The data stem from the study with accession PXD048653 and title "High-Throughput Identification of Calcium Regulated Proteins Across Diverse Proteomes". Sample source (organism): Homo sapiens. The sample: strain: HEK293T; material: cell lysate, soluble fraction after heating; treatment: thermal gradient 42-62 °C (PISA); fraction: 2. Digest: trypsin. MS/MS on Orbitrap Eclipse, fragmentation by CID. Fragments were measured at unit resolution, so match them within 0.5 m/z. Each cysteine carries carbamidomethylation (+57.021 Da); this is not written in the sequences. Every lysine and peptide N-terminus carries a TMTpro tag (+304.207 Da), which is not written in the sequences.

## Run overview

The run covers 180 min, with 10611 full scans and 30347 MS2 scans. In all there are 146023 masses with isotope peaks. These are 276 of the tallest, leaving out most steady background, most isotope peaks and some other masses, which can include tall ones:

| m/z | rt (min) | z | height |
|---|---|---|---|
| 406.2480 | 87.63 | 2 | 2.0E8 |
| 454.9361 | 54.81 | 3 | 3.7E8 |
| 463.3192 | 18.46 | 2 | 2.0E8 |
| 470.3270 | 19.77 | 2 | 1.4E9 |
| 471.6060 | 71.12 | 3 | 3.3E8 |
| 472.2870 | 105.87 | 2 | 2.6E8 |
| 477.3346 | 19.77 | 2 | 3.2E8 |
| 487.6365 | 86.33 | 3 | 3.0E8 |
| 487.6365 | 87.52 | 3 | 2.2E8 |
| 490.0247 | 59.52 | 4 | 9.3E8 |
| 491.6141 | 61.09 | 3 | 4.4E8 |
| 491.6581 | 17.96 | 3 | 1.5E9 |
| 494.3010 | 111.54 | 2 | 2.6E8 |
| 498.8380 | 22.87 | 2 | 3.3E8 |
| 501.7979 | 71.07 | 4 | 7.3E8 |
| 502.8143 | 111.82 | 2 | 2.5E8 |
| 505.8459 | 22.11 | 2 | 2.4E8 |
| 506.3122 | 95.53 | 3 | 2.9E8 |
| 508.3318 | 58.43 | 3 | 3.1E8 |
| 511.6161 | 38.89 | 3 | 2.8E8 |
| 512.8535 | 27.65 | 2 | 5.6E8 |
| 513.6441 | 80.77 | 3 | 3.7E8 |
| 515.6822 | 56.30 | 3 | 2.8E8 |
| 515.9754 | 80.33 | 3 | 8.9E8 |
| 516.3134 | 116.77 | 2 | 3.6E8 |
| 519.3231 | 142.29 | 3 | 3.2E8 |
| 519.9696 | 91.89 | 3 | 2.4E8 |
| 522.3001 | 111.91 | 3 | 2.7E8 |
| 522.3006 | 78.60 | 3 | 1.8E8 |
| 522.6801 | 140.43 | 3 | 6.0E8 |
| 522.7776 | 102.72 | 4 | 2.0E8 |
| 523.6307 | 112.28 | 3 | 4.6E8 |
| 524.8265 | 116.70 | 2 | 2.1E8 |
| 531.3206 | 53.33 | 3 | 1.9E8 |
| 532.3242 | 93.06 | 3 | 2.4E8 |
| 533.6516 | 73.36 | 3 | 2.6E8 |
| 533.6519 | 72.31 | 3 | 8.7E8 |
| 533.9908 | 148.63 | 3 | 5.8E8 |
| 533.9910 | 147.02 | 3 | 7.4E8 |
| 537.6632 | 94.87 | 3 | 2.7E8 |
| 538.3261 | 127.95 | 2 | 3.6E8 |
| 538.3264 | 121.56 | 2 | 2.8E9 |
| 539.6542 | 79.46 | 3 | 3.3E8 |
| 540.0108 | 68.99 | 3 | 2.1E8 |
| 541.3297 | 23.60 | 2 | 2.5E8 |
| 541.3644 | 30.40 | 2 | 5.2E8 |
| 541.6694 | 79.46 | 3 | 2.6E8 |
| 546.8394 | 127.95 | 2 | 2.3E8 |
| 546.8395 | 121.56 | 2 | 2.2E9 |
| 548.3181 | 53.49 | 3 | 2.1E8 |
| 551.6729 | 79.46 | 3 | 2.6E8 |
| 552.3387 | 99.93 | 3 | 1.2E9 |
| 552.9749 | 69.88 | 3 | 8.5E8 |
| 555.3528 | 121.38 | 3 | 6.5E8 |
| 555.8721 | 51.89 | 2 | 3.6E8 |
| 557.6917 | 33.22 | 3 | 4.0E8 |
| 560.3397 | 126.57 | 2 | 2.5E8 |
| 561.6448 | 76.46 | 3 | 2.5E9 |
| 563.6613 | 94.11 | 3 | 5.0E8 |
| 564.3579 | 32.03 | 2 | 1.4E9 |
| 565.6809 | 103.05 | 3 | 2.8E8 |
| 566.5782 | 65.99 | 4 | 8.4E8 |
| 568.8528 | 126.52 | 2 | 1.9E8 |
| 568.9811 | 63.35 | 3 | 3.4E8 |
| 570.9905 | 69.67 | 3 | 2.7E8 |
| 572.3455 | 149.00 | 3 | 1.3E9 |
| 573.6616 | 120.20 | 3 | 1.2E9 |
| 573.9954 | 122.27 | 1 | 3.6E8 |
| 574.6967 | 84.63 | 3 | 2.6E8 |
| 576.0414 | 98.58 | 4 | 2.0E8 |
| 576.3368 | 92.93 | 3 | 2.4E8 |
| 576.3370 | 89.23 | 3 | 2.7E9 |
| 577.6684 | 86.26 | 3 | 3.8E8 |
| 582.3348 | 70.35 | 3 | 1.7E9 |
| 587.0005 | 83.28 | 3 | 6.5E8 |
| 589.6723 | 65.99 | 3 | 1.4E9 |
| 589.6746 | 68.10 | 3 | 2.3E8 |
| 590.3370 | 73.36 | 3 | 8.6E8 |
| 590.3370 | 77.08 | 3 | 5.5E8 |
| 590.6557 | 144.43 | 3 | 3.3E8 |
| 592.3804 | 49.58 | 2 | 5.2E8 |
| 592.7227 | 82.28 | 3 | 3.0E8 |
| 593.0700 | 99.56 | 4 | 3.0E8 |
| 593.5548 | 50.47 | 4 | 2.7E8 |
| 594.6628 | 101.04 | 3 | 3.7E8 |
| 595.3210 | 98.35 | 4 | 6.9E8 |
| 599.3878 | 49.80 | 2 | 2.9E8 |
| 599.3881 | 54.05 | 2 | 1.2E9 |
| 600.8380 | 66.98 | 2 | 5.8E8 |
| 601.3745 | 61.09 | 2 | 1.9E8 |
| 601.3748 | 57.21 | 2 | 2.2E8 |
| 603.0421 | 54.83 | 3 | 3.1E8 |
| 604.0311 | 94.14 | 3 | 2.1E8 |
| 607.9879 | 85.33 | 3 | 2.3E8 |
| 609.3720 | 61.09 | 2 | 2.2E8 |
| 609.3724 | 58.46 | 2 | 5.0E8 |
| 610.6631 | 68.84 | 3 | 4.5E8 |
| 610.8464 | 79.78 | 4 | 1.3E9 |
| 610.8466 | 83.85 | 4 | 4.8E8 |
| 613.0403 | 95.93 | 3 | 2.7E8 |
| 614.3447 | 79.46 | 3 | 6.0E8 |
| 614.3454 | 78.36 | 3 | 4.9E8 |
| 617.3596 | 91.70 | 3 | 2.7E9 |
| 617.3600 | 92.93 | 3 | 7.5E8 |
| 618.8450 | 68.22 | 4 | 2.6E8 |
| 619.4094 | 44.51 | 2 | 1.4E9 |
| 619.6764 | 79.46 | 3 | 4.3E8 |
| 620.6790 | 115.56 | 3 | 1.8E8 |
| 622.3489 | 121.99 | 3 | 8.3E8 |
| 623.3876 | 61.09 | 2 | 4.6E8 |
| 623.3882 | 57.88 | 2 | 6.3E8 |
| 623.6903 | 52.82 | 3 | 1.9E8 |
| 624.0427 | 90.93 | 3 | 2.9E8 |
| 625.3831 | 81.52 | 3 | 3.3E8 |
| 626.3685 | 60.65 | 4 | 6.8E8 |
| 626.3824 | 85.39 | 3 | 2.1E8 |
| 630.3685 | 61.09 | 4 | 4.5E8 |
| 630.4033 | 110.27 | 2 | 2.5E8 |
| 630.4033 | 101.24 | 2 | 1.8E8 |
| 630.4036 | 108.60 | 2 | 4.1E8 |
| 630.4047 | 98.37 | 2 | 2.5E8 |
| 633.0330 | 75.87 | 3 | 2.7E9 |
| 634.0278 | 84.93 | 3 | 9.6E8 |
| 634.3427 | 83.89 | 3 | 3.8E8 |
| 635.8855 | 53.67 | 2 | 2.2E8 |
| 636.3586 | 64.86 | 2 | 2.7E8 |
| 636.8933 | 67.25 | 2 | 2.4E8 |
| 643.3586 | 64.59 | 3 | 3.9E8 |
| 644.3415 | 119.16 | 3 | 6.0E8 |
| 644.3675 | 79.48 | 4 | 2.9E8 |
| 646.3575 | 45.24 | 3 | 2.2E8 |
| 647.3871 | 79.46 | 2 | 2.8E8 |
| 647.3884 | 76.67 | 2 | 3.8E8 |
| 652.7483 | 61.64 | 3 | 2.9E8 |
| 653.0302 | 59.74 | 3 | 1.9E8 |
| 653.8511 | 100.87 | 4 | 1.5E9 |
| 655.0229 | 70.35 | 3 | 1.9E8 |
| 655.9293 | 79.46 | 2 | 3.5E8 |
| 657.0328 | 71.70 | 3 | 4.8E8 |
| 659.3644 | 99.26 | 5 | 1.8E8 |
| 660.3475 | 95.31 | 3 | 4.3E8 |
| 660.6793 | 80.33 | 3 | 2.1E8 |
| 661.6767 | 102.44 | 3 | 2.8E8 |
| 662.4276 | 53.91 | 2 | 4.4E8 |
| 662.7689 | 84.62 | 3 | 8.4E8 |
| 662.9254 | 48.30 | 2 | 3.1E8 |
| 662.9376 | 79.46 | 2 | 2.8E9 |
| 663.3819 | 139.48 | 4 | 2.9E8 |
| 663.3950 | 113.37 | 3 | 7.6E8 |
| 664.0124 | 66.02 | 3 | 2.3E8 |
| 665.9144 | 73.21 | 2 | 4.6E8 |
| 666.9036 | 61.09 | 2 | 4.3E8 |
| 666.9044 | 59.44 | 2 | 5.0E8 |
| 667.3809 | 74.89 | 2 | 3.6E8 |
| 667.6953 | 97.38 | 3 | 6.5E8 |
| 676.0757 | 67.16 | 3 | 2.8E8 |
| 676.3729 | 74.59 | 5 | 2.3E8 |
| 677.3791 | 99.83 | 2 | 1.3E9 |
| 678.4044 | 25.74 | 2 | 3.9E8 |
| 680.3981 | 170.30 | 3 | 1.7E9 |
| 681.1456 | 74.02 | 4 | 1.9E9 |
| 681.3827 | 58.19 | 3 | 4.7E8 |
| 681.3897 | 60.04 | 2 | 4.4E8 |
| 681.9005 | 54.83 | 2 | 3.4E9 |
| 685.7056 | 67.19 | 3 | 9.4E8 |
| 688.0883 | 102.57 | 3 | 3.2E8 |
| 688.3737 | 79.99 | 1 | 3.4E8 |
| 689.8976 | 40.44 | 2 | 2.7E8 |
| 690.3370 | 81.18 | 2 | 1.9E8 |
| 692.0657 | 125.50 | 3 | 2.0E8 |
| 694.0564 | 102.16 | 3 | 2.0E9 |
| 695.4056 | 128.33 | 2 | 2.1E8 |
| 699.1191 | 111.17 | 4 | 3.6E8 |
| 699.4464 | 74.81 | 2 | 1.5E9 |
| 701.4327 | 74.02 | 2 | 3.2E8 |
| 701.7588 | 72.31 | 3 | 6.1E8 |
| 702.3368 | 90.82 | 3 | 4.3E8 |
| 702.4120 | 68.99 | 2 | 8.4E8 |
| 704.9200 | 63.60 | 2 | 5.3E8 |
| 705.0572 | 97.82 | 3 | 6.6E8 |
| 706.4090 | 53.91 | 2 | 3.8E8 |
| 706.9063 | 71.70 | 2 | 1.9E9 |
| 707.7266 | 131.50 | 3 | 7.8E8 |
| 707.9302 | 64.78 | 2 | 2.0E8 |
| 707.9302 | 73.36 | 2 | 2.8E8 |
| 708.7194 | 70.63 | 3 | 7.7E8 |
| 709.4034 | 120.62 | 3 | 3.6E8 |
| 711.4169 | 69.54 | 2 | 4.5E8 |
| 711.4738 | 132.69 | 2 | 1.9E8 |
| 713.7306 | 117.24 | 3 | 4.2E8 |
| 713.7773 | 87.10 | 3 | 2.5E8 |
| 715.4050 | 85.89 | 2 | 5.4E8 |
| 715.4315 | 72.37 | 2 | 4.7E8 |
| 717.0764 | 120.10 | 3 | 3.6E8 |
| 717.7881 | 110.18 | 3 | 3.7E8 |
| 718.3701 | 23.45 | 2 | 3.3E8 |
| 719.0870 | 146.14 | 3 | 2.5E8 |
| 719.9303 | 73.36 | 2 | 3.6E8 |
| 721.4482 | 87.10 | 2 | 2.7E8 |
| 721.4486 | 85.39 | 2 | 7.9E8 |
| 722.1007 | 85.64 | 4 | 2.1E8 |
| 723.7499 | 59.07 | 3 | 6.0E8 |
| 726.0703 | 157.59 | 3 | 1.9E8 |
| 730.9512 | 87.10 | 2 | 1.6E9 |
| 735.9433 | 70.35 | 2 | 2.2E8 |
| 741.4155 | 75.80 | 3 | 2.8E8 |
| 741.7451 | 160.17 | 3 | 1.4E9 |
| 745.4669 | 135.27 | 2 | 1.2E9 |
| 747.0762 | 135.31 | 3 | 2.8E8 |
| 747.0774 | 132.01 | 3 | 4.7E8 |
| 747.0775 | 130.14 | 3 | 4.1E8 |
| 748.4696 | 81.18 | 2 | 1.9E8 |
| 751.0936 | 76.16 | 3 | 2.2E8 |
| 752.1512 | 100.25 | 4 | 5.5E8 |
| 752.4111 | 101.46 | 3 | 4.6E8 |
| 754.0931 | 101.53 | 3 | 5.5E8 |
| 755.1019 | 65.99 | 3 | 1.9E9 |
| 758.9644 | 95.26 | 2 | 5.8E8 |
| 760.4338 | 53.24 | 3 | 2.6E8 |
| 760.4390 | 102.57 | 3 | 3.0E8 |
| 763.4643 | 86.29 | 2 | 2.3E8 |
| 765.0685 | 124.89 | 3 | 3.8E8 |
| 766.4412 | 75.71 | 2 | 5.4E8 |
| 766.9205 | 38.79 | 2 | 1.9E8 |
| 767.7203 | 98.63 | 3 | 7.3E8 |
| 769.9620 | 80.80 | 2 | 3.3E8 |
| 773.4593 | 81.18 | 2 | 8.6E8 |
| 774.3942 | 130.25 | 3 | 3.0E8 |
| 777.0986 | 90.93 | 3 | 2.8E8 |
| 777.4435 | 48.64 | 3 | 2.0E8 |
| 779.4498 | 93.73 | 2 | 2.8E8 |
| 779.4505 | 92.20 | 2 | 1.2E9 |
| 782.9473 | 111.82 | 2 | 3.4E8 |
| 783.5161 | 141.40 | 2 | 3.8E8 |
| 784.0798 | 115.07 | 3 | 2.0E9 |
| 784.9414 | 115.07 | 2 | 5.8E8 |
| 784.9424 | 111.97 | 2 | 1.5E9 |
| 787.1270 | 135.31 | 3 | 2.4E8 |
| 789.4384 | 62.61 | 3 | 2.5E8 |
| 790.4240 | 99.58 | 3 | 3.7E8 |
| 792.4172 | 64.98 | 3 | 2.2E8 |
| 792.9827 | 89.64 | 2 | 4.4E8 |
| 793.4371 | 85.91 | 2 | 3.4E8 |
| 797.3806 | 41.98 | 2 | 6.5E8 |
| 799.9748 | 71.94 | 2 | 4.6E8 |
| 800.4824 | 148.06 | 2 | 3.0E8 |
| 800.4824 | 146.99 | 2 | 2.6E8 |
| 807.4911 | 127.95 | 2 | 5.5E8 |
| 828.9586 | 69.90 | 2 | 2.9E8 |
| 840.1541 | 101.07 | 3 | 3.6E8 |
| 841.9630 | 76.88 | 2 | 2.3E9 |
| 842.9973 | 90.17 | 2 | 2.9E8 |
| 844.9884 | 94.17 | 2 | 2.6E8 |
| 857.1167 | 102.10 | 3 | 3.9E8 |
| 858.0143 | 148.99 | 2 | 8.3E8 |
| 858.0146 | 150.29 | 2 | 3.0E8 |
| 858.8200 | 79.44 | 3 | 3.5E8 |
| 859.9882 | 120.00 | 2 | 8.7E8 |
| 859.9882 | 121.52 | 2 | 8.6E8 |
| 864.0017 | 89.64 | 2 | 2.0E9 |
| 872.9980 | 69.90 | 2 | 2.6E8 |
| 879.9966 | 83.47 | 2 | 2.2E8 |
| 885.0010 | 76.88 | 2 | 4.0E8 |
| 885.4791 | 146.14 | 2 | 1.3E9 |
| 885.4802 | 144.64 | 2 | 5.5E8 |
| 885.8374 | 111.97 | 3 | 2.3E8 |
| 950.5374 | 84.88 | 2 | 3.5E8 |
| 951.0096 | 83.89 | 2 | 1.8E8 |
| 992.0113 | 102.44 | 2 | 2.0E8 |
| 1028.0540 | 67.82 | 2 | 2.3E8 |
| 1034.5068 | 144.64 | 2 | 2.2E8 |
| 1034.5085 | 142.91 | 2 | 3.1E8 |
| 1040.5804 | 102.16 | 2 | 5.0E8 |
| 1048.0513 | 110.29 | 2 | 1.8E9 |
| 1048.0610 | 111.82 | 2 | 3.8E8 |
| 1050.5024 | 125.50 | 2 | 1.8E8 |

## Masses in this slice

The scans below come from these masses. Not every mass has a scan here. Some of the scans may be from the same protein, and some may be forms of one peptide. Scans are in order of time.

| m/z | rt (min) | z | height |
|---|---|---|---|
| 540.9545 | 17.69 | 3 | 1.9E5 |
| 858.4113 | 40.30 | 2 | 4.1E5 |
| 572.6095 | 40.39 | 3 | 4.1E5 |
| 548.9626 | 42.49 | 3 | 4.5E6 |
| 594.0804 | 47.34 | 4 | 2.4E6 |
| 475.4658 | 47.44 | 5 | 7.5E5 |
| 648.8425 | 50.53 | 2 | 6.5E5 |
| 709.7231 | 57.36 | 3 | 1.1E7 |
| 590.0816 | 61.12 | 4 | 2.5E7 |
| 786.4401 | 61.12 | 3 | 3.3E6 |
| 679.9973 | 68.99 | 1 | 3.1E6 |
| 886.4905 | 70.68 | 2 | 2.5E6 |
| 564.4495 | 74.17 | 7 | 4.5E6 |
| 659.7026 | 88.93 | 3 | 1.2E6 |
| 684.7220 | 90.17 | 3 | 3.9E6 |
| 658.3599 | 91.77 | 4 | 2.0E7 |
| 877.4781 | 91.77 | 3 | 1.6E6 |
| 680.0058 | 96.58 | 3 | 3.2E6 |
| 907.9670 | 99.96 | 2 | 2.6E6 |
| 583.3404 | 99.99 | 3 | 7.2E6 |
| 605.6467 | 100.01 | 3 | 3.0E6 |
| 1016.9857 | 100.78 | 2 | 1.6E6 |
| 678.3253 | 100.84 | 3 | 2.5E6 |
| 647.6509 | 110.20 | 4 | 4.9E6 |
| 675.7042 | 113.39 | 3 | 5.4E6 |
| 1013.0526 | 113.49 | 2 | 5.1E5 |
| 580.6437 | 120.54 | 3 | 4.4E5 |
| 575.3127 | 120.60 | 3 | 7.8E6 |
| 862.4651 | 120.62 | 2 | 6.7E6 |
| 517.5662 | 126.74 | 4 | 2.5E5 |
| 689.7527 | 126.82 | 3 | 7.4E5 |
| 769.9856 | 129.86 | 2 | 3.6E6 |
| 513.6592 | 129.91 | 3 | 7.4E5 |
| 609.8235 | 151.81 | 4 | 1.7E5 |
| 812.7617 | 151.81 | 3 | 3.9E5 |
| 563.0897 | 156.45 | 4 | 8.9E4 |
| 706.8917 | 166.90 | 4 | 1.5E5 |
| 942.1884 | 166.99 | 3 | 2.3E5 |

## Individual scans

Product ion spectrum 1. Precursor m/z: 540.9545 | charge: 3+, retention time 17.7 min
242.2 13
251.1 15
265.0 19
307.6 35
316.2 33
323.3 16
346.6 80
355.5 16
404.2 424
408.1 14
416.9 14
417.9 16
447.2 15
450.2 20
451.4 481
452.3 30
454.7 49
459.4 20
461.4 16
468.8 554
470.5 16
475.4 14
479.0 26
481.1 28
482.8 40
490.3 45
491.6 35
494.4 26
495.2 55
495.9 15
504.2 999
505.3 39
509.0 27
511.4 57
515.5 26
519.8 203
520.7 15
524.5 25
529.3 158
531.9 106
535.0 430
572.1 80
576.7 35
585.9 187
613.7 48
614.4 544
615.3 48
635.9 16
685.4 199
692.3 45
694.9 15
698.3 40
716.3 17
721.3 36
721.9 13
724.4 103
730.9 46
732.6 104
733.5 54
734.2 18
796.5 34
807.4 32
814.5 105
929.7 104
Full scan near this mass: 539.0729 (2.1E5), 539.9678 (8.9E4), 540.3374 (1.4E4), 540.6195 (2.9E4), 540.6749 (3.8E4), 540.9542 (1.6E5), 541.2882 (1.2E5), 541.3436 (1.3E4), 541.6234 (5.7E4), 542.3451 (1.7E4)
Fragment matches:
451.4	y1 +K
614.4	y2 +Y
685.4	y3 +A
814.5	y4 +E
529.3	b2 +SH
692.3	b3 +Y
807.4	b4 +D
404.2	b4(2+)
468.8	b5(2+) +E
504.2	b6(2+) +A
585.9	b7(2+) +Y
796.5	y4-18
511.4	b2-18
535.0	precursor-18(3+)
452.3	y1+i
Possible identities:
- SHYDEAYK, probability 99%
From: Amyloid protein-binding protein 2 (APPBP2, Q92624)

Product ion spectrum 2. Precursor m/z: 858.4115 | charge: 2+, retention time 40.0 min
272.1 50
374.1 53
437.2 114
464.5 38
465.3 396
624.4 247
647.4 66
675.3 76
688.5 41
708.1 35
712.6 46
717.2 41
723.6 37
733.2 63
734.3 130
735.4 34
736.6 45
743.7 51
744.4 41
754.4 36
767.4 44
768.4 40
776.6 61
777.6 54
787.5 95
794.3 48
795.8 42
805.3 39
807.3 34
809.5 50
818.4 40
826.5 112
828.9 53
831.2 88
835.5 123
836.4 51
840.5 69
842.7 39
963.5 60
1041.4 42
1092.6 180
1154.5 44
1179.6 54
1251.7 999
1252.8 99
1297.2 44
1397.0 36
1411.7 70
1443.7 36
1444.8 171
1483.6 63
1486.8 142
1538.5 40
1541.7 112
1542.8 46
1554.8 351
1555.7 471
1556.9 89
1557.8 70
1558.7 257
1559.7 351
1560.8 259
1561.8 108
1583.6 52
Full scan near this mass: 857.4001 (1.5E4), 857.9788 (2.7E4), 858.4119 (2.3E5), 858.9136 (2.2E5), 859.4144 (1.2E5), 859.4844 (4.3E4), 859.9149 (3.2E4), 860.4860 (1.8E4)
Fragment matches:
624.4	y5
1041.4	y8 +CQE
1154.5	y9 +L
1251.7	y10 +P
465.3	b1 +C
675.3	b3 +PL
835.5	b4 +C
963.5	b5 +Q
1092.6	b6 +E
1179.6	b7 +S
1541.7	b10 +NFT
437.2	a1
647.4	a3
836.4	b4+i
1252.8	y10+i
1542.8	b10+i
Possible identities:
- CPLCQESNFTR, probability 99%
From: E3 ubiquitin-protein ligase RNF138 (RNF138, Q8WVD3)

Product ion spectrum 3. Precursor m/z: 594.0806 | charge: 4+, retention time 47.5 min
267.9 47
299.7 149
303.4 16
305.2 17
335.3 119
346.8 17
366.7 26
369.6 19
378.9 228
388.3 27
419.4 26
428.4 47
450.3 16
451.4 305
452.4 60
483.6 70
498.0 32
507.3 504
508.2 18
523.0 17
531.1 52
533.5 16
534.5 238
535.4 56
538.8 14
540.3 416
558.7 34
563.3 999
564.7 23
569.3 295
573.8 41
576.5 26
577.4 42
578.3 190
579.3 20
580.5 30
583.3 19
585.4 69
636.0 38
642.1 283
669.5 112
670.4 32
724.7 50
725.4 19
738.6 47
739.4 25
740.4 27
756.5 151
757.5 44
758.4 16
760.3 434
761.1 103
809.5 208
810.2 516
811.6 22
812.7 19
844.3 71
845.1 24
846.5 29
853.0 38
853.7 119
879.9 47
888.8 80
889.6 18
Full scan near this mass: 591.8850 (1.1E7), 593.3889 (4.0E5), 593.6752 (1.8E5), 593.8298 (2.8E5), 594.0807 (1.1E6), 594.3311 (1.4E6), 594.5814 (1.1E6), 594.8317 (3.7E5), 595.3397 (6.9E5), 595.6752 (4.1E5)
Fragment matches:
451.4	y1 +K
299.7	y2(2+) +M[Oxidation]
669.5	y3 +A
335.3	y3(2+)
756.5	y4 +S
378.9	y4(2+)
563.3	y9(2+)
760.3	b12(2+)
507.3	b12(3+)
809.5	b13(2+) +V
540.3	b13(3+)
853.0	b14(2+) +S
569.3	b14(3+)
888.8	b15(2+) +A
642.1	b16(3+) +M[Oxidation]
452.4	y1+i
670.4	y3+i
757.5	y4+i
Possible identities:
- CVVHIHTPAGAAVSAM[Oxidation]K, probability 99%
From: Alpha-adducin (ADD1, P35611)

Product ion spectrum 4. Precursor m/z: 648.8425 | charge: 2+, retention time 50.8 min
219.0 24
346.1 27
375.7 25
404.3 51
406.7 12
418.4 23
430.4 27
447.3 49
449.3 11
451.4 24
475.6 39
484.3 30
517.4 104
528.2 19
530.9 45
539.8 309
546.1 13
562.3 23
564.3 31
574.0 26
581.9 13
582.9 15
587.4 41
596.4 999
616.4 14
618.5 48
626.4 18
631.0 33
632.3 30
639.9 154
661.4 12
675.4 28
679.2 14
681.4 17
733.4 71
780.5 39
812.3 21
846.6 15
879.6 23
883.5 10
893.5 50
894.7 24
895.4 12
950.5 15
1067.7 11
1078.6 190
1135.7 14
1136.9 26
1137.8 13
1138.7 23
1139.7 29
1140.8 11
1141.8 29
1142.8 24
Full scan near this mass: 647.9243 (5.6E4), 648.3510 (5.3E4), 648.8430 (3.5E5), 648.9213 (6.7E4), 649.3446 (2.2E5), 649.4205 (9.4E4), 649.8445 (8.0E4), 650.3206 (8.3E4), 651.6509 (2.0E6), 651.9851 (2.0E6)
Fragment matches:
564.3	y5
780.5	y7 +TD
517.4	b2 +VI
618.5	b3 +T
733.4	b4 +D
1078.6	b7 +CGQ
661.4	y6-18
639.9	precursor-18(2+)
Possible identities:
- VITDCGQLS, probability 95%
From: Peptidyl-prolyl cis-trans isomerase F, mitochondrial (PPIF, P30405)

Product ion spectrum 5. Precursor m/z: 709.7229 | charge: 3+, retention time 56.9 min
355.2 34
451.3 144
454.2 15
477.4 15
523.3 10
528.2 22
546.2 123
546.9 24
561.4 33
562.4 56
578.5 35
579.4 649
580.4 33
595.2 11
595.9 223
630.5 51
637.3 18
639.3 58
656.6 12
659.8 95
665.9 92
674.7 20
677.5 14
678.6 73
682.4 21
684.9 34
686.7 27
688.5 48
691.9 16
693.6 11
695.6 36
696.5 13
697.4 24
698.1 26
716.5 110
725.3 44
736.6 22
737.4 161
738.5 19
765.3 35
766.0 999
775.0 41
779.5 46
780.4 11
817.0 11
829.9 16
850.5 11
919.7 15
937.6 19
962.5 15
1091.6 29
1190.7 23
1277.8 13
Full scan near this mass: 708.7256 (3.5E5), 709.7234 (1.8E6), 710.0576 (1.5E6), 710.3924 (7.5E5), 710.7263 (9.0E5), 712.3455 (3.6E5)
Fragment matches:
451.3	y1 +K
579.4	y2 +Q
678.6	y3 +V
779.5	y4 +T
477.4	b2 +GD
737.4	b4 +PY
962.5	b6 +PQ
1091.6	b7 +E
546.2	b7(2+)
1190.7	b8 +V
595.9	b8(2+)
725.3	b11(2+) +SAT
775.0	b12(2+) +V
561.4	y2-18
562.4	y2-17
630.5	b9-18(2+)
665.9	b10-18(2+)
716.5	b11-18(2+)
766.0	b12-18(2+)
580.4	y2+i
738.5	b4+i
780.4	y4+i
Possible identities:
- GDPYPQEVSATVQK, probability 99%
From: Ferrochelatase, mitochondrial (FECH, P22830)

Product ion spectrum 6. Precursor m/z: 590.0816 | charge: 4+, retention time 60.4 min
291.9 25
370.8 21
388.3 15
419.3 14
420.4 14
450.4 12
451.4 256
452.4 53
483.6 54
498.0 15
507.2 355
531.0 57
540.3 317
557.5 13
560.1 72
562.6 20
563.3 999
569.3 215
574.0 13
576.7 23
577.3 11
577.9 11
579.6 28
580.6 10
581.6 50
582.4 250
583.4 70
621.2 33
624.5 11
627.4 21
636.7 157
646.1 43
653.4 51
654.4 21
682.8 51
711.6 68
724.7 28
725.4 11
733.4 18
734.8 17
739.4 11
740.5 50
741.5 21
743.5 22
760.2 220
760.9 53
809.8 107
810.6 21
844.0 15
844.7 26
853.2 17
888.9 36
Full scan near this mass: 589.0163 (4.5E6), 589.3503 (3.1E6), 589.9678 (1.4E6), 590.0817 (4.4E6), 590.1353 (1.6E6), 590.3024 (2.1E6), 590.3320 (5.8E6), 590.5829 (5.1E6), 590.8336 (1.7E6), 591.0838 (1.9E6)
Relative to scan 3, the neutral mass is about 16.00 Da lighter. The peaks in common include scan 3's b12(2+), b12(3+), b13(2+), b13(3+), b14(3+) and y1. Shifted by that mass, divided by the ion's charge: scan 3's b16(3+) to 636.7, y3 to 653.4, y4 to 740.5.
Fragment matches:
451.4	y1 +K
582.4	y2 +M
653.4	y3 +A
740.5	y4 +S
724.7	b11(2+)
760.2	b12(2+) +A
507.2	b12(3+)
809.8	b13(2+) +V
540.3	b13(3+)
569.3	b14(3+) +S
636.7	b16(3+) +AM
563.3	b14-18(3+)
452.4	y1+i
583.4	y2+i
741.5	y4+i
Possible identities:
- CVVHIHTPAGAAVSAMK, probability 99%
From: Alpha-adducin (ADD1, P35611)

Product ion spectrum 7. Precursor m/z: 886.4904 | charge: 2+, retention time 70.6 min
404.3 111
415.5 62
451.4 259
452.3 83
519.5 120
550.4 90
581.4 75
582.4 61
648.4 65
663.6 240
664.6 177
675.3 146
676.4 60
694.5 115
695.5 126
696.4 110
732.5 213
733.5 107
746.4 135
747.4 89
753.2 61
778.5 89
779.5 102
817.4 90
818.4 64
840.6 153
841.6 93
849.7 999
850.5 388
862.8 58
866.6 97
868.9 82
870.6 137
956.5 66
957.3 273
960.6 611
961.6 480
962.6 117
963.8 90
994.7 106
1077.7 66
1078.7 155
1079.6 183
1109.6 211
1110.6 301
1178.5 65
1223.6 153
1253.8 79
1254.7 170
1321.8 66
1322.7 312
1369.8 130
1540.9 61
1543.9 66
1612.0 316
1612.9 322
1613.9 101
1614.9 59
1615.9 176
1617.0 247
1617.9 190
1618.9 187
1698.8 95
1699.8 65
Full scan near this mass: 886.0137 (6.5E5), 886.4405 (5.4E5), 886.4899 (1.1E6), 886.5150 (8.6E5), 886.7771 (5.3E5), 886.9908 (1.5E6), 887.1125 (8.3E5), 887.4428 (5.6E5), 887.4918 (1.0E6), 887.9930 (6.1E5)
Fragment matches:
451.4	y1 +K
550.4	y2 +V
663.6	y3 +I
778.5	y4 +D
1253.8	y8
404.3	b1 +V
519.5	b2 +D
648.4	b3 +E
779.5	b4 +M
866.6	b5 +S
994.7	b6 +Q
1109.6	b7 +D
1321.8	b9 +IV
452.3	y1+i
Possible identities:
- VDEMSQDIVK, probability 90%
From: Eukaryotic translation initiation factor 3 subunit H (EIF3H, O15372)

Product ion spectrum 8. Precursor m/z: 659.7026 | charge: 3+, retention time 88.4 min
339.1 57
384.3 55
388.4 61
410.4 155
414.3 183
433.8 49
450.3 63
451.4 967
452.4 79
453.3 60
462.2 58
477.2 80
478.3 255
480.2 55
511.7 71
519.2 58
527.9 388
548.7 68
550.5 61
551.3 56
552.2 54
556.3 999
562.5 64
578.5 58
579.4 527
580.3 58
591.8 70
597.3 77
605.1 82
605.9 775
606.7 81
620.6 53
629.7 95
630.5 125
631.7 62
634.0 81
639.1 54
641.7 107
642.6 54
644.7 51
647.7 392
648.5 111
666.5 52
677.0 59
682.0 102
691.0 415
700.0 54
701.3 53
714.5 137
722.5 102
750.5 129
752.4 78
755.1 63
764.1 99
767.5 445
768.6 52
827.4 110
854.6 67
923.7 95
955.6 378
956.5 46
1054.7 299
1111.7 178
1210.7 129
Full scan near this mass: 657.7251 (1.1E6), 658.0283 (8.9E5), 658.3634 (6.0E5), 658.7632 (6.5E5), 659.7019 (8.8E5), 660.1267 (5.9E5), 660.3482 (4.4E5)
Fragment matches:
451.4	y1 +K
579.4	y2 +Q
666.5	y3 +S
767.5	y4 +T
384.3	y4(2+)
433.8	y5(2+) +V
923.7	y6 +G
827.4	b4
414.3	b4(2+)
955.6	b5 +Q
478.3	b5(2+)
1054.7	b6 +V
527.9	b6(2+)
1111.7	b7 +G
556.3	b7(2+)
1210.7	b8 +V
605.9	b8(2+)
700.0	b10(2+) +TS
764.1	b11(2+) +Q
562.5	y2-17
750.5	y4-17
647.7	b9-18(2+)
691.0	b10-18(2+)
755.1	b11-18(2+)
452.4	y1+i
580.3	y2+i
768.6	y4+i
956.5	b5+i
Possible identities:
- MDYLQVGVTSQK, probability 99%
From: BBSome complex member BBS7 (BBS7, Q8IWZ6)

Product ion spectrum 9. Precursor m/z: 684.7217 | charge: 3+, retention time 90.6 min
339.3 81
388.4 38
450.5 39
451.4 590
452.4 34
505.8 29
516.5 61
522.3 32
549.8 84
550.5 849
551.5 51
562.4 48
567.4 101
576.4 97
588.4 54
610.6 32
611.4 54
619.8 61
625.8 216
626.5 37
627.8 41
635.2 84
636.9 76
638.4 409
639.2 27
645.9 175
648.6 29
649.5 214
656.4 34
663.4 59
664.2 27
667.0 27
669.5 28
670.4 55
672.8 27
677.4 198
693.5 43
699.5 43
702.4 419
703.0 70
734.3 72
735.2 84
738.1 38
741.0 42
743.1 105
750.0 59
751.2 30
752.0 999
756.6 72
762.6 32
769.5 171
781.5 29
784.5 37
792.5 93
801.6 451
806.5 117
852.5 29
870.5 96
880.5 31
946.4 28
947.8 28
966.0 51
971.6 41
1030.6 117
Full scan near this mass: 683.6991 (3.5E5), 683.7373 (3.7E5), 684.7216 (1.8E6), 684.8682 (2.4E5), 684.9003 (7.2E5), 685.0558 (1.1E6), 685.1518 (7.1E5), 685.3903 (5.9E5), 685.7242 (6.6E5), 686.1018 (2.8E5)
Fragment matches:
451.4	y1 +K
550.5	y2 +V
649.5	y3 +V
762.6	y4 +L
656.4	b3 +SYT
769.5	b4 +L
870.5	b5 +T
971.6	b6 +T
588.4	b8(2+) +GM[Oxidation]
645.9	b9(2+) +D
702.4	b10(2+) +L
752.0	b11(2+) +V
801.6	b12(2+) +V
638.4	b3-18
852.5	b5-18
743.1	b11-18(2+)
792.5	b12-18(2+)
452.4	y1+i
551.5	y2+i
639.2	b3-18+i
Possible identities:
- SYTLTTGM[Oxidation]DLVVK, probability 99%
From: Intraflagellar transport protein 27 homolog (IFT27, Q9BW83)

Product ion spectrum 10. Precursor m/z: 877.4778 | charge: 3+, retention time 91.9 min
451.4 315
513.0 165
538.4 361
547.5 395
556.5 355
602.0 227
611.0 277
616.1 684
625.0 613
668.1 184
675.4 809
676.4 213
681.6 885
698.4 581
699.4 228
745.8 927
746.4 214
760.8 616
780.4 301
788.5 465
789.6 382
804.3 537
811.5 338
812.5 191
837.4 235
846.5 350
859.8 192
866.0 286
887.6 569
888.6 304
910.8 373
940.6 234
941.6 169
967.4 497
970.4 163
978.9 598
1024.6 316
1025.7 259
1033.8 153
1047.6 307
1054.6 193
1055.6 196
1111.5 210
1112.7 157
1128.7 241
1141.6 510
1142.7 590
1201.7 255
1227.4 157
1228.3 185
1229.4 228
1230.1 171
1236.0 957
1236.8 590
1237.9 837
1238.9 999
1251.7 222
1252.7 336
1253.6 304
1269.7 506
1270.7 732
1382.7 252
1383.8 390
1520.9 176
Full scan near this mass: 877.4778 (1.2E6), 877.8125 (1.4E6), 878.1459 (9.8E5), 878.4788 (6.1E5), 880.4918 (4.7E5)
Fragment matches:
451.4	y1 +K
538.4	y2 +S
698.4	y3 +C
811.5	y4 +L
940.6	y5 +E
1054.6	y6 +N
1141.6	y7 +S
1269.7	y8 +Q
1382.7	y9 +I
760.8	y10(2+) +H
804.3	y11(2+) +S
978.9	y14(2+) +LVH
675.4	b4
788.5	b5 +L
887.6	b6 +V
1024.6	b7 +H
513.0	b7(2+)
556.5	b8(2+) +S
625.0	b9(2+) +H
681.6	b10(2+) +I
745.8	b11(2+) +Q
910.8	b14(2+) +SNE
967.4	b15(2+) +L
1251.7	y8-18
676.4	b4+i
699.4	y3+i
812.5	y4+i
888.6	b6+i
941.6	y5+i
1025.7	b7+i
Possible identities:
- ALADLVHSHIQSNELCSK, probability 99%
From: Ferrochelatase, mitochondrial (FECH, P22830)

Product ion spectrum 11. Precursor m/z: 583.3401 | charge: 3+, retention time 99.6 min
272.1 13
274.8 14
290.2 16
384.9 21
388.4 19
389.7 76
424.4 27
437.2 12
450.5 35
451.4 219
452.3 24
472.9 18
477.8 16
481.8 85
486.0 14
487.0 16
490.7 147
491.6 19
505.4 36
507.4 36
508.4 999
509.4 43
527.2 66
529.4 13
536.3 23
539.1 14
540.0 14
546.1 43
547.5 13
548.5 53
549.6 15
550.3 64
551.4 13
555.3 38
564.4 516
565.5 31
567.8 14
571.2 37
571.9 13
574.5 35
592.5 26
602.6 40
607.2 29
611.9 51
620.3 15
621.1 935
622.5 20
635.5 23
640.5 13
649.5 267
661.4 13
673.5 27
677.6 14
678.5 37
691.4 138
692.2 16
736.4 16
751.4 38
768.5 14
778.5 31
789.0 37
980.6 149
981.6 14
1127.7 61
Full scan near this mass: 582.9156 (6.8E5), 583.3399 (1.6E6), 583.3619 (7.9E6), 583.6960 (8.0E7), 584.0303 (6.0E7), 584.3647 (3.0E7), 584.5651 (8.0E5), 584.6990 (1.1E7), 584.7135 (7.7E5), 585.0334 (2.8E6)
Fragment matches:
451.4	y1 +K
508.4	y2 +G
384.9	y4(2+) +FL
505.4	b2 +SL
592.5	b3 +S
691.4	b4 +V
778.5	b5 +S
980.6	b7 +SD
490.7	b7(2+)
1127.7	b8 +F
621.1	b9(2+) +L
649.5	b10(2+) +G
751.4	y4-17
574.5	b3-18
673.5	b4-18
424.4	b6-18(2+)
481.8	b7-18(2+)
555.3	b8-18(2+)
611.9	b9-18(2+)
564.4	a3 or b8(2+)
452.3	y1+i
509.4	y2+i
692.2	b4+i
981.6	b7+i
Possible identities:
- SLSVSSDFLGK, probability 99%
From: Girdin (CCDC88A, Q3V6T2)

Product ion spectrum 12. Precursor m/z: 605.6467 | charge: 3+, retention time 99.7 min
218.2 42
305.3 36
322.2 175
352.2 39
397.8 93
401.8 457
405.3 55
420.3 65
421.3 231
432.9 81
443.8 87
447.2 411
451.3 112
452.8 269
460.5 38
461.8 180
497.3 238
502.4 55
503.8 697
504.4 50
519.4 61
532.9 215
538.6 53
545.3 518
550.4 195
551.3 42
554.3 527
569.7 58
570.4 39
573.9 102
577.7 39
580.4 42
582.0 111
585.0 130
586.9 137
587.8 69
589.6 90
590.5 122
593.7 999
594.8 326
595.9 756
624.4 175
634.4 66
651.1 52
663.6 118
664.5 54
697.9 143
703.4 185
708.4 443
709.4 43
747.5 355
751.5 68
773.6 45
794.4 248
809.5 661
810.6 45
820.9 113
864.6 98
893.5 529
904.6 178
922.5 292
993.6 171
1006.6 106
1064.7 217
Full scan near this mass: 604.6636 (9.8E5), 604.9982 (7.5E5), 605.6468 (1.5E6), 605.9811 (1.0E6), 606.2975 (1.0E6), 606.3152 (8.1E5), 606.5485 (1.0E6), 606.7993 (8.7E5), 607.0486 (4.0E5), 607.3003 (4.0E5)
Fragment matches:
322.2	y2 +FR
421.3	y3 +V
550.4	y4 +E
708.4	y6 +TG
809.5	y7 +T
405.3	y7(2+)
922.5	y8 +L
461.8	y8(2+)
420.3	b1 +D
519.4	b2 +V
634.4	b3 +D
794.4	b4 +C
397.8	b4(2+)
893.5	b5 +V
1006.6	b6 +L
503.8	b6(2+)
554.3	b7(2+) +T
697.9	b10(2+) +TGE
747.5	b11(2+) +V
820.9	b12(2+) +F
305.3	y2-17
904.6	y8-18
452.8	y8-18(2+)
545.3	b7-18(2+)
595.9	b8-18(2+)
624.4	b9-18(2+)
551.3	y4+i
709.4	y6+i
810.6	y7+i
Possible identities:
- DVDCVLTTGEVFR, probability 99%
From: Cytosolic iron-sulfur assembly component 3 (CIAO3, Q9H6Q4)

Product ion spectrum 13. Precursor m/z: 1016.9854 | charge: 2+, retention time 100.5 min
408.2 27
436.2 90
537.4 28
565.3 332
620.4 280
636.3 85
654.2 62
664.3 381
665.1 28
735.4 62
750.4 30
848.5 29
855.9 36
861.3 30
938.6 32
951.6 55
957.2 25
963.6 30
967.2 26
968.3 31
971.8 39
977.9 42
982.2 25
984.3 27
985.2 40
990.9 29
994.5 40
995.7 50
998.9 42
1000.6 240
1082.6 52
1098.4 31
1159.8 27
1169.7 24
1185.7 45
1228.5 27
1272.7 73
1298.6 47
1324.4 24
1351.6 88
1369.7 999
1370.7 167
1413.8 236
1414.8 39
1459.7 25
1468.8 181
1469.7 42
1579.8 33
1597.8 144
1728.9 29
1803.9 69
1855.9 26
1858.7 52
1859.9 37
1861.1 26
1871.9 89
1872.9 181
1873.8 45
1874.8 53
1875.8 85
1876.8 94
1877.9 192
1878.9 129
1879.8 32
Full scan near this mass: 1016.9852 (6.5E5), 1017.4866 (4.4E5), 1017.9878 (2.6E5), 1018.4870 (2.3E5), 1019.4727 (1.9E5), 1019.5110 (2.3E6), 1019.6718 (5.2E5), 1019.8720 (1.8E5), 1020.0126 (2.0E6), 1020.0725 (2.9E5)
Fragment matches:
620.4	y5
735.4	y6 +D
951.6	y8 +SE
1098.4	y9 +F
1185.7	y10 +S
1272.7	y11 +S
1369.7	y12 +P
1468.8	y13 +V
1597.8	y14 +E
436.2	b1 +M
565.3	b2 +E
664.3	b3 +V
848.5	b5 +PS
1082.6	b7 +SF
1169.7	b8 +S
1298.6	b9 +E
1413.8	b10 +D
1351.6	y12-18
1579.8	y14-18
1728.9	b13-17
537.4	a2
636.3	a3
1370.7	y12+i
1414.8	b10+i
1469.7	y13+i
Possible identities:
- MEVPSSFSEDMSNIR, probability 99%
From: Ubiquitin carboxyl-terminal hydrolase 34 (USP34, Q70CQ2)

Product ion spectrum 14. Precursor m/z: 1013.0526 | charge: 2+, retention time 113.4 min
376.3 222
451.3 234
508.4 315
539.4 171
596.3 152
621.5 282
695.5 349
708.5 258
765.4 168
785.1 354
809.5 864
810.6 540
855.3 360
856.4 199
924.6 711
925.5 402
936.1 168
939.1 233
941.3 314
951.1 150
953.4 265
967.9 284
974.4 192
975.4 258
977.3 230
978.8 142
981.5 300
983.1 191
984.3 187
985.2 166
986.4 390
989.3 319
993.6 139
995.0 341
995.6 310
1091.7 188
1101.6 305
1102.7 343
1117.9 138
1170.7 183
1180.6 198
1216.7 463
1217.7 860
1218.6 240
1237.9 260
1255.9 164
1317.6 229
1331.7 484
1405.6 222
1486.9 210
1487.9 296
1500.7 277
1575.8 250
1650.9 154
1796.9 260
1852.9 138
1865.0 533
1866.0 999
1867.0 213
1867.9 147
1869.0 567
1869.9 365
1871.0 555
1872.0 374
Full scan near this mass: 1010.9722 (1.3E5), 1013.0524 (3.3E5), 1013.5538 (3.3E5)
Fragment matches:
451.3	y1 +K
508.4	y2 +G
621.5	y3 +L
708.5	y4 +S
809.5	y5 +T
924.6	y6 +D
1170.7	y8 +FV
1486.9	y11 +GVC
376.3	b1 +A
539.4	b2 +Y
596.3	b3 +G
695.5	b4 +V
855.3	b5 +C
1101.6	b7 +FV
1216.7	b8 +D
1317.6	b9 +T
810.6	y5+i
856.4	b5+i
925.5	y6+i
Possible identities:
- AYGVCFVDTSLGK, probability 99%
From: DNA mismatch repair protein Msh6 (MSH6, P52701)

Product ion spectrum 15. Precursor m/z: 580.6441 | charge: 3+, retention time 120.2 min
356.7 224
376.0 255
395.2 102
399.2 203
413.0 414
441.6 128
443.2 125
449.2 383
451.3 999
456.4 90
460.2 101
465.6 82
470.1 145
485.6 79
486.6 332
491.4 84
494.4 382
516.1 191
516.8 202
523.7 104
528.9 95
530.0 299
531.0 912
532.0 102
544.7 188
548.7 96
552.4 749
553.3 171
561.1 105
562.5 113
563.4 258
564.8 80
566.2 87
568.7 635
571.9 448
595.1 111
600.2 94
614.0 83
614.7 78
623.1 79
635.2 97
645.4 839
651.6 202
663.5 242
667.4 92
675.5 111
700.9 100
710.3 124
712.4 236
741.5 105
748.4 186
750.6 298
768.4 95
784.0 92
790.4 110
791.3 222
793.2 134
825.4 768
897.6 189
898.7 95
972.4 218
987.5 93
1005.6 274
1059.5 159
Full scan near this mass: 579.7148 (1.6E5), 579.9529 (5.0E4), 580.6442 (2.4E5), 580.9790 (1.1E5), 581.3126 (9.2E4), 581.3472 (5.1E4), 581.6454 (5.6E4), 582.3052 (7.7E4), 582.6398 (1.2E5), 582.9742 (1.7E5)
Fragment matches:
451.3	y1 +K
552.4	y2 +T
768.4	y4 +SE
825.4	b4
413.0	b4(2+)
972.4	b5 +F
486.6	b5(2+)
1059.5	b6 +S
595.1	b7(2+) +E
663.5	y3-18
553.3	y2+i
Possible identities:
- M[Oxidation]MEIFSETK, probability 55%
- MM[Oxidation]EIFSETK, probability 40%
The fragments leave the site open.
From: Meiotic nuclear division protein 1 homolog (MND1, Q9BWT6)

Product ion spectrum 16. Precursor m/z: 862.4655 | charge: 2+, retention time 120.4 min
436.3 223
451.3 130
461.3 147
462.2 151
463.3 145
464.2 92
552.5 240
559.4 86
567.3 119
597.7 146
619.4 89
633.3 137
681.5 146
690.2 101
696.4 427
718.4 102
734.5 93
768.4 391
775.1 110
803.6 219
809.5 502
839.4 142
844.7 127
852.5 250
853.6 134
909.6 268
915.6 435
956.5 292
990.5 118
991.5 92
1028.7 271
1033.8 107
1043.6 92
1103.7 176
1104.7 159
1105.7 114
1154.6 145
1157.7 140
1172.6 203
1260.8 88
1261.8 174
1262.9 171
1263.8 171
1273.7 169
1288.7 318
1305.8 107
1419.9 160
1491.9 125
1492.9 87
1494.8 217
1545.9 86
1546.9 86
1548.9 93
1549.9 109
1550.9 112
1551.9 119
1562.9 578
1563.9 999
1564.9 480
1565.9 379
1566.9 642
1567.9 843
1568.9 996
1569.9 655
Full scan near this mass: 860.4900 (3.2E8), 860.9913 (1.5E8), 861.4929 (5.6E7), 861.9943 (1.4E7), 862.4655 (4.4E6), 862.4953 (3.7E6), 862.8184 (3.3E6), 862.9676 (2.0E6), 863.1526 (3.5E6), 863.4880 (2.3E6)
Fragment matches:
451.3	y1 +K
552.5	y2 +T
681.5	y3 +E
768.4	y4 +S
915.6	y5 +F
1028.7	y6 +I
1157.7	y7 +E
1288.7	y8 +M
436.3	b1 +M
567.3	b2 +M
696.4	b3 +E
809.5	b4 +I
956.5	b5 +F
1043.6	b6 +S
1172.6	b7 +E
1273.7	b8 +T
1154.6	b7-18
Possible identities:
- MMEIFSETK, probability 99%
From: Meiotic nuclear division protein 1 homolog (MND1, Q9BWT6)

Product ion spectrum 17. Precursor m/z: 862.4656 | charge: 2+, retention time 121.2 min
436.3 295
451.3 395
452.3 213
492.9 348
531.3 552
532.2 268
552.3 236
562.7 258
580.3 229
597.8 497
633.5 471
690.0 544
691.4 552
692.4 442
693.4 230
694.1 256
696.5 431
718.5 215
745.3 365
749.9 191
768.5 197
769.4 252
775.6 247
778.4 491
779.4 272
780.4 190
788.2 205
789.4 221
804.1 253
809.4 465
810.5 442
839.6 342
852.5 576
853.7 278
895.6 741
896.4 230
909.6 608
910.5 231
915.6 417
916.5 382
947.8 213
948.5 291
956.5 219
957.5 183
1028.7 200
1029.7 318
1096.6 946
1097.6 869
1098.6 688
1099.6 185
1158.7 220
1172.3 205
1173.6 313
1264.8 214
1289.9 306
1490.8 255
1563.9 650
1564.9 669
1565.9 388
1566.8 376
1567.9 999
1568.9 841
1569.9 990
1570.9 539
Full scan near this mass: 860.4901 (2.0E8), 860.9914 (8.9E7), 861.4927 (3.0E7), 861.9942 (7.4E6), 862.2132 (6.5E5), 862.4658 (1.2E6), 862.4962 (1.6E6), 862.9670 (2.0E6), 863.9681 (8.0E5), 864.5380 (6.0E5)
Same precursor as scan 16. Recurring here: that scan's b3, b4, b5, y1, y2, y4, y5 and y6.
Fragment matches:
451.3	y1 +K
552.3	y2 +T
768.5	y4 +SE
915.6	y5 +F
1028.7	y6 +I
436.3	b1 +M
696.5	b3 +ME
809.4	b4 +I
956.5	b5 +F
Possible identities:
- MMEIFSETK, probability 90%
From: Meiotic nuclear division protein 1 homolog (MND1, Q9BWT6)

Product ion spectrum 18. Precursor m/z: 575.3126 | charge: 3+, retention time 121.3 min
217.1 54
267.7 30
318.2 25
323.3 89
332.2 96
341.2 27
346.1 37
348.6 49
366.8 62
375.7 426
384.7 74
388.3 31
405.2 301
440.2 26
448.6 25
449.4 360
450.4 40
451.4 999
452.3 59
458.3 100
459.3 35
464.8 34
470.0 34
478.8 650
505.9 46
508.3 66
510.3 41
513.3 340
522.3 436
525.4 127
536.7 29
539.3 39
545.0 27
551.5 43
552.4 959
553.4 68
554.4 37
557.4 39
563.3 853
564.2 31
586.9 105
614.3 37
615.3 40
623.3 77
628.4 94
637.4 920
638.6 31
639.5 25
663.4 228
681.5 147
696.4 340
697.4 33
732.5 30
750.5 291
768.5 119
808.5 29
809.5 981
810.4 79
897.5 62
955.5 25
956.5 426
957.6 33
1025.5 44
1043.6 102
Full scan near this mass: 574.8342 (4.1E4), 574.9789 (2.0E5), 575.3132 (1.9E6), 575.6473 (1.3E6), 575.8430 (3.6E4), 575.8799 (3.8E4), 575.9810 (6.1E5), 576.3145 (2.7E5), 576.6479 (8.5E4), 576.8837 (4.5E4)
The same neutral mass as scan 16, at another charge. Recurring here: scan 16's b3, b4, b5, b6, y1, y2, y3 and y4.
Fragment matches:
451.4	y1 +K
552.4	y2 +T
681.5	y3 +E
768.5	y4 +S
384.7	y4(2+)
458.3	y5(2+) +F
696.4	b3 +MME
809.5	b4 +I
405.2	b4(2+)
956.5	b5 +F
478.8	b5(2+)
1043.6	b6 +S
522.3	b6(2+)
586.9	b7(2+) +E
637.4	b8(2+) +T
663.4	y3-18
750.5	y4-18
897.5	y5-18
1025.5	b6-18
513.3	b6-18(2+)
628.4	b8-18(2+)
539.3	a2
452.3	y1+i
553.4	y2+i
697.4	b3+i
810.4	b4+i
957.6	b5+i
Possible identities:
- MMEIFSETK, probability 99%
From: Meiotic nuclear division protein 1 homolog (MND1, Q9BWT6)

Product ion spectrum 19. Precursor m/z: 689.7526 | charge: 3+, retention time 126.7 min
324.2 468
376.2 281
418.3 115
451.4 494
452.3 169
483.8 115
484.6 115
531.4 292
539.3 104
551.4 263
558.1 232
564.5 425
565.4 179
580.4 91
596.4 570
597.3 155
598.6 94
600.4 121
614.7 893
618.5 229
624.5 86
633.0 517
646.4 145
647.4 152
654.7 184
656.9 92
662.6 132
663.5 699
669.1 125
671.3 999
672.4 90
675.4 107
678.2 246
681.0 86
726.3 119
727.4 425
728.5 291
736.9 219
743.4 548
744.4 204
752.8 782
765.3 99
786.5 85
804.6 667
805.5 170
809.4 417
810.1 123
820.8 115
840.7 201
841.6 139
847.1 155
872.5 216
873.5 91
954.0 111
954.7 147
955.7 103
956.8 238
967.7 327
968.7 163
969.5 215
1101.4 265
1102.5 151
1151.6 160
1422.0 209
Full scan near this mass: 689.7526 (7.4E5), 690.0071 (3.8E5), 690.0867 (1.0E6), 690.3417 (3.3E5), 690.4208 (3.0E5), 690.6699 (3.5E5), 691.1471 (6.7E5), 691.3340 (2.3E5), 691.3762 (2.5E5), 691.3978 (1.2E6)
Fragment matches:
451.4	y1 +K
564.5	y2 +L
727.4	y3 +Y
840.7	y4 +L
662.6	y9(2+)
647.4	b3 +RAD
324.2	b3(2+)
558.1	b8(2+)
614.7	b9(2+) +L
671.3	b10(2+) +L
752.8	b11(2+) +Y
809.4	b12(2+) +L
743.4	b11-18(2+)
452.3	y1+i
565.4	y2+i
841.6	y4+i
Possible identities:
- RADPEAGLLLYLK, probability 99%
From: DNA replication ATP-dependent helicase/nuclease DNA2 (DNA2, P51530)

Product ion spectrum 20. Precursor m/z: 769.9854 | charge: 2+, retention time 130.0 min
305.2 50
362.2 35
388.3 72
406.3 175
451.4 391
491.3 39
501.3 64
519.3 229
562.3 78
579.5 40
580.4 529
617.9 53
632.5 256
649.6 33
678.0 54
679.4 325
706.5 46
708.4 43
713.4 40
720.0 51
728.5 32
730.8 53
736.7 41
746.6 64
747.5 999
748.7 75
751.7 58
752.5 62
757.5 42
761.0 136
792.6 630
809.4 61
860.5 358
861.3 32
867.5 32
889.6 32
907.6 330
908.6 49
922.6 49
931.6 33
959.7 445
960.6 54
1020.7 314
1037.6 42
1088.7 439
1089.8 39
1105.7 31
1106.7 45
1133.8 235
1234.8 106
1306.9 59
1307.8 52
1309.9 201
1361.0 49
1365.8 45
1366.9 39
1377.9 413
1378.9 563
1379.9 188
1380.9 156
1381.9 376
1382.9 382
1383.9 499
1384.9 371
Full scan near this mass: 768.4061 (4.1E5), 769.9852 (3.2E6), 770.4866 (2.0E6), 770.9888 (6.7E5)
Fragment matches:
451.4	y1 +K
580.4	y2 +E
679.4	y3 +V
792.6	y4 +L
907.6	y5 +D
1020.7	y6 +L
1133.8	y7 +I
406.3	b1 +T
519.3	b2 +I
632.5	b3 +L
747.5	b4 +D
860.5	b5 +L
959.7	b6 +V
1088.7	b7 +E
562.3	y2-18
889.6	y5-18
501.3	b2-18
491.3	a2
761.0	precursor-18(2+)
748.7	b4+i
908.6	y5+i
960.6	b6+i
1089.8	b7+i
Possible identities:
- TILDLVEK, probability 99%
From: Lysine-specific demethylase 4A (KDM4A, O75164)

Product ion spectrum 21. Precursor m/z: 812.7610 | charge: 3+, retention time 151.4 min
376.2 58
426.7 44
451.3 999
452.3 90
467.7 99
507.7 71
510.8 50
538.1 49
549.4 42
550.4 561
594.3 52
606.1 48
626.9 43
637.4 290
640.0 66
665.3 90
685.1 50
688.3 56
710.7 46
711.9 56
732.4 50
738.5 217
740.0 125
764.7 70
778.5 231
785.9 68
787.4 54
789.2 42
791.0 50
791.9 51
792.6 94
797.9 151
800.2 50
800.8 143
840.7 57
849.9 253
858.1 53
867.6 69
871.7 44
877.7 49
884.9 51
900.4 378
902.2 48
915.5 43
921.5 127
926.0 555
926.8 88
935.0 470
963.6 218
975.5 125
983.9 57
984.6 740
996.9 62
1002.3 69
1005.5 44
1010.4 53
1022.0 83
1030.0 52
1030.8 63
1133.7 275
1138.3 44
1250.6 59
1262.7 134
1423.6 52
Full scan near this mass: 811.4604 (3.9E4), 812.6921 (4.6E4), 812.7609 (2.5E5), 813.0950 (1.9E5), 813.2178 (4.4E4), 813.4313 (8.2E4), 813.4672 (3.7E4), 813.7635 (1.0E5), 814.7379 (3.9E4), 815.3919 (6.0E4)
Fragment matches:
451.3	y1 +K
550.4	y2 +V
637.4	y3 +S
738.5	y4 +T
867.6	y5 +E
376.2	b1 +A
594.3	b2 +W[Dioxidation]
665.3	b3 +A
778.5	b4 +L
963.6	b6 +GQ
1133.7	b8 +GL
1262.7	b9 +E
711.9	b10(2+) +C
849.9	b12(2+) +FE
900.4	b13(2+) +T
792.6	y11-18(2+)
1022.0	y15-18(2+)
935.0	b14-18(2+)
984.6	b15-18(2+)
452.3	y1+i
Possible identities:
- AW[Dioxidation]ALGQGLECFETSVK, probability 90%
From: Intraflagellar transport protein 27 homolog (IFT27, Q9BW83)

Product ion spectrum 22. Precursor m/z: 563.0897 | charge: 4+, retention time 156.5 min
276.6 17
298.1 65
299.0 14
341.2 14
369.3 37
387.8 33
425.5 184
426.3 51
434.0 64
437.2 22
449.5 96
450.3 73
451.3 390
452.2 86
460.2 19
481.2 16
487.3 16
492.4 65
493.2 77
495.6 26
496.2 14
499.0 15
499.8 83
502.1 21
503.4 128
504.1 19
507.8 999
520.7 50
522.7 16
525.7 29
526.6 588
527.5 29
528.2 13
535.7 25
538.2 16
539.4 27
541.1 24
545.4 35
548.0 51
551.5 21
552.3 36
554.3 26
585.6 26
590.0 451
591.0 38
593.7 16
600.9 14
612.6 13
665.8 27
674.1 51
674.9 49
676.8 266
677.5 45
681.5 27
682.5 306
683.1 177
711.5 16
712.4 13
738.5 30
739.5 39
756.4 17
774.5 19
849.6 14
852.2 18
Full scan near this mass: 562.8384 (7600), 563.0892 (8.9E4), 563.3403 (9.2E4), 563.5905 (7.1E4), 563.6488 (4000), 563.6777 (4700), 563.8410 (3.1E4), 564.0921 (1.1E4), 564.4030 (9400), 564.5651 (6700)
Fragment matches: none
Possible identities: none found

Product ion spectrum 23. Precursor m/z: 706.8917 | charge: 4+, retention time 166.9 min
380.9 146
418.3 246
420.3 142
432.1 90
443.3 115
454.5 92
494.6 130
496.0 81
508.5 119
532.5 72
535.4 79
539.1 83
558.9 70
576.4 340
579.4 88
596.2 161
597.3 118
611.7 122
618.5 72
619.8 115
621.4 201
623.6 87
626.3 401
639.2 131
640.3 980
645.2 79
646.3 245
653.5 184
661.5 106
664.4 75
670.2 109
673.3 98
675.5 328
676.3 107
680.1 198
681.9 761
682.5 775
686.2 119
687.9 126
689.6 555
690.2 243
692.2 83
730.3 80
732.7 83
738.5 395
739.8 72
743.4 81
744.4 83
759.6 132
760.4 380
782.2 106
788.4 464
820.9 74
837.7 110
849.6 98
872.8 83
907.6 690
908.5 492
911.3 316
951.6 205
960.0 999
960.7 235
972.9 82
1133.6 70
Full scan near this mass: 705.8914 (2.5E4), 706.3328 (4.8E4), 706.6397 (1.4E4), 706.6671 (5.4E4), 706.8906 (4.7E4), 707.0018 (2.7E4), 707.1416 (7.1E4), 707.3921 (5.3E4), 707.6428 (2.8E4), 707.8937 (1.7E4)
Fragment matches:
418.3	y3 +ENR
646.3	y5 +DL
759.6	y6 +I
653.5	y8(2+) +NK
681.9	y9(2+) +G
738.5	y10(2+) +L
788.4	y11(2+) +V
837.7	y12(2+) +V
558.9	y12(3+)
911.3	y13(2+) +F
960.0	y14(2+) +P
640.3	y14(3+)
420.3	b1 +D
907.6	b5
675.5	b9(2+)
743.4	b4-17
1133.6	b7-18
618.5	a3
760.4	b4 or b11(2+)
908.5	b5+i
Possible identities:
- DPENFPFVVLGNKIDLENR, probability 99%
From: Ras-related protein Rab-7a (RAB7A, P51149)

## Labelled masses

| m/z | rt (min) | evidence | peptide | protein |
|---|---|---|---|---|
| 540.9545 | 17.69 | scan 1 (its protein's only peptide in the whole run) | SHYDEAYK | APPBP2 (rests on one peptide) |
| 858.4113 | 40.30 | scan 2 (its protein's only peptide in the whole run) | CPLCQESNFTR | RNF138 (rests on one peptide) |
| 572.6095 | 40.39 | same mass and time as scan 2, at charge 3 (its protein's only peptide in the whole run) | CPLCQESNFTR | RNF138 (rests on one peptide) |
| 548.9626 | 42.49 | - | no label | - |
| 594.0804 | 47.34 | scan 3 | CVVHIHTPAGAAVSAM[Oxidation]K | ADD1 |
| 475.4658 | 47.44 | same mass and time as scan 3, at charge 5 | CVVHIHTPAGAAVSAM[Oxidation]K | ADD1 |
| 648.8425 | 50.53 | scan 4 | VITDCGQLS | PPIF |
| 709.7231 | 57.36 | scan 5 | GDPYPQEVSATVQK | FECH |
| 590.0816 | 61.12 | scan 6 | CVVHIHTPAGAAVSAMK | ADD1 |
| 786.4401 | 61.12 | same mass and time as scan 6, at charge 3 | CVVHIHTPAGAAVSAMK | ADD1 |
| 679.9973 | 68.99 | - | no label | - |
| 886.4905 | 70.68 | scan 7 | VDEMSQDIVK | EIF3H |
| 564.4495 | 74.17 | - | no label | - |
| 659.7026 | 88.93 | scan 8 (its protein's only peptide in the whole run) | MDYLQVGVTSQK | BBS7 (rests on one peptide) |
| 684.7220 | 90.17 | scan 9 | SYTLTTGM[Oxidation]DLVVK | IFT27 |
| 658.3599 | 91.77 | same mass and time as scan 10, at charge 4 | ALADLVHSHIQSNELCSK | FECH |
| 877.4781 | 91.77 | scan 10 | ALADLVHSHIQSNELCSK | FECH |
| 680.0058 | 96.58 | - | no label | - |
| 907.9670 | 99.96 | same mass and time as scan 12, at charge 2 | DVDCVLTTGEVFR | CIAO3 |
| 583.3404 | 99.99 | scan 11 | SLSVSSDFLGK | CCDC88A |
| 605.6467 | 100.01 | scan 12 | DVDCVLTTGEVFR | CIAO3 |
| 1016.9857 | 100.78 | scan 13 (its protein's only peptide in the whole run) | MEVPSSFSEDMSNIR | USP34 (rests on one peptide) |
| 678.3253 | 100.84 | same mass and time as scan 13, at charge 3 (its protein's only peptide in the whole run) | MEVPSSFSEDMSNIR | USP34 (rests on one peptide) |
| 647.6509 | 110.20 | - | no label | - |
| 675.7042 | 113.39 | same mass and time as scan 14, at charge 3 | AYGVCFVDTSLGK | MSH6 |
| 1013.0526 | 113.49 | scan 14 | AYGVCFVDTSLGK | MSH6 |
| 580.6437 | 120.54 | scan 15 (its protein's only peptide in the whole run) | M[Oxidation]MEIFSETK (site uncertain) | MND1 (rests on one peptide) |
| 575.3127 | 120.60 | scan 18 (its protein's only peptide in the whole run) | MMEIFSETK | MND1 (rests on one peptide) |
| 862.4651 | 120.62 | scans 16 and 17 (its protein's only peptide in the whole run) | MMEIFSETK | MND1 (rests on one peptide) |
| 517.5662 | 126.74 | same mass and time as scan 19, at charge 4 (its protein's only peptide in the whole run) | RADPEAGLLLYLK | DNA2 (rests on one peptide) |
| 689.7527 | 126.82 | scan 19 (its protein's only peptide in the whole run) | RADPEAGLLLYLK | DNA2 (rests on one peptide) |
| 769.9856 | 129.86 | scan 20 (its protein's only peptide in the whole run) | TILDLVEK | KDM4A (rests on one peptide) |
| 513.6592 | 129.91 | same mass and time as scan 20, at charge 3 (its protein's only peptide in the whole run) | TILDLVEK | KDM4A (rests on one peptide) |
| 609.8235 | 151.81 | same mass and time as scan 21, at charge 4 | AW[Dioxidation]ALGQGLECFETSVK | IFT27 |
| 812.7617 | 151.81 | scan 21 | AW[Dioxidation]ALGQGLECFETSVK | IFT27 |
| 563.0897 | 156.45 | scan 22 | no label | - |
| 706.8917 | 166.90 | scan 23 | DPENFPFVVLGNKIDLENR | RAB7A |
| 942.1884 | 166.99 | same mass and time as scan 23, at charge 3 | DPENFPFVVLGNKIDLENR | RAB7A |

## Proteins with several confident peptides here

- Scans 5 and 10: 2 peptides of Ferrochelatase, mitochondrial (FECH, P22830). These scans cover residues 273-286 and 380-397 of its 423 residues.
- Scans 9 and 21: 2 peptides of Intraflagellar transport protein 27 homolog (IFT27, Q9BW83). These scans cover residues 35-47 and 140-155 of its 186 residues.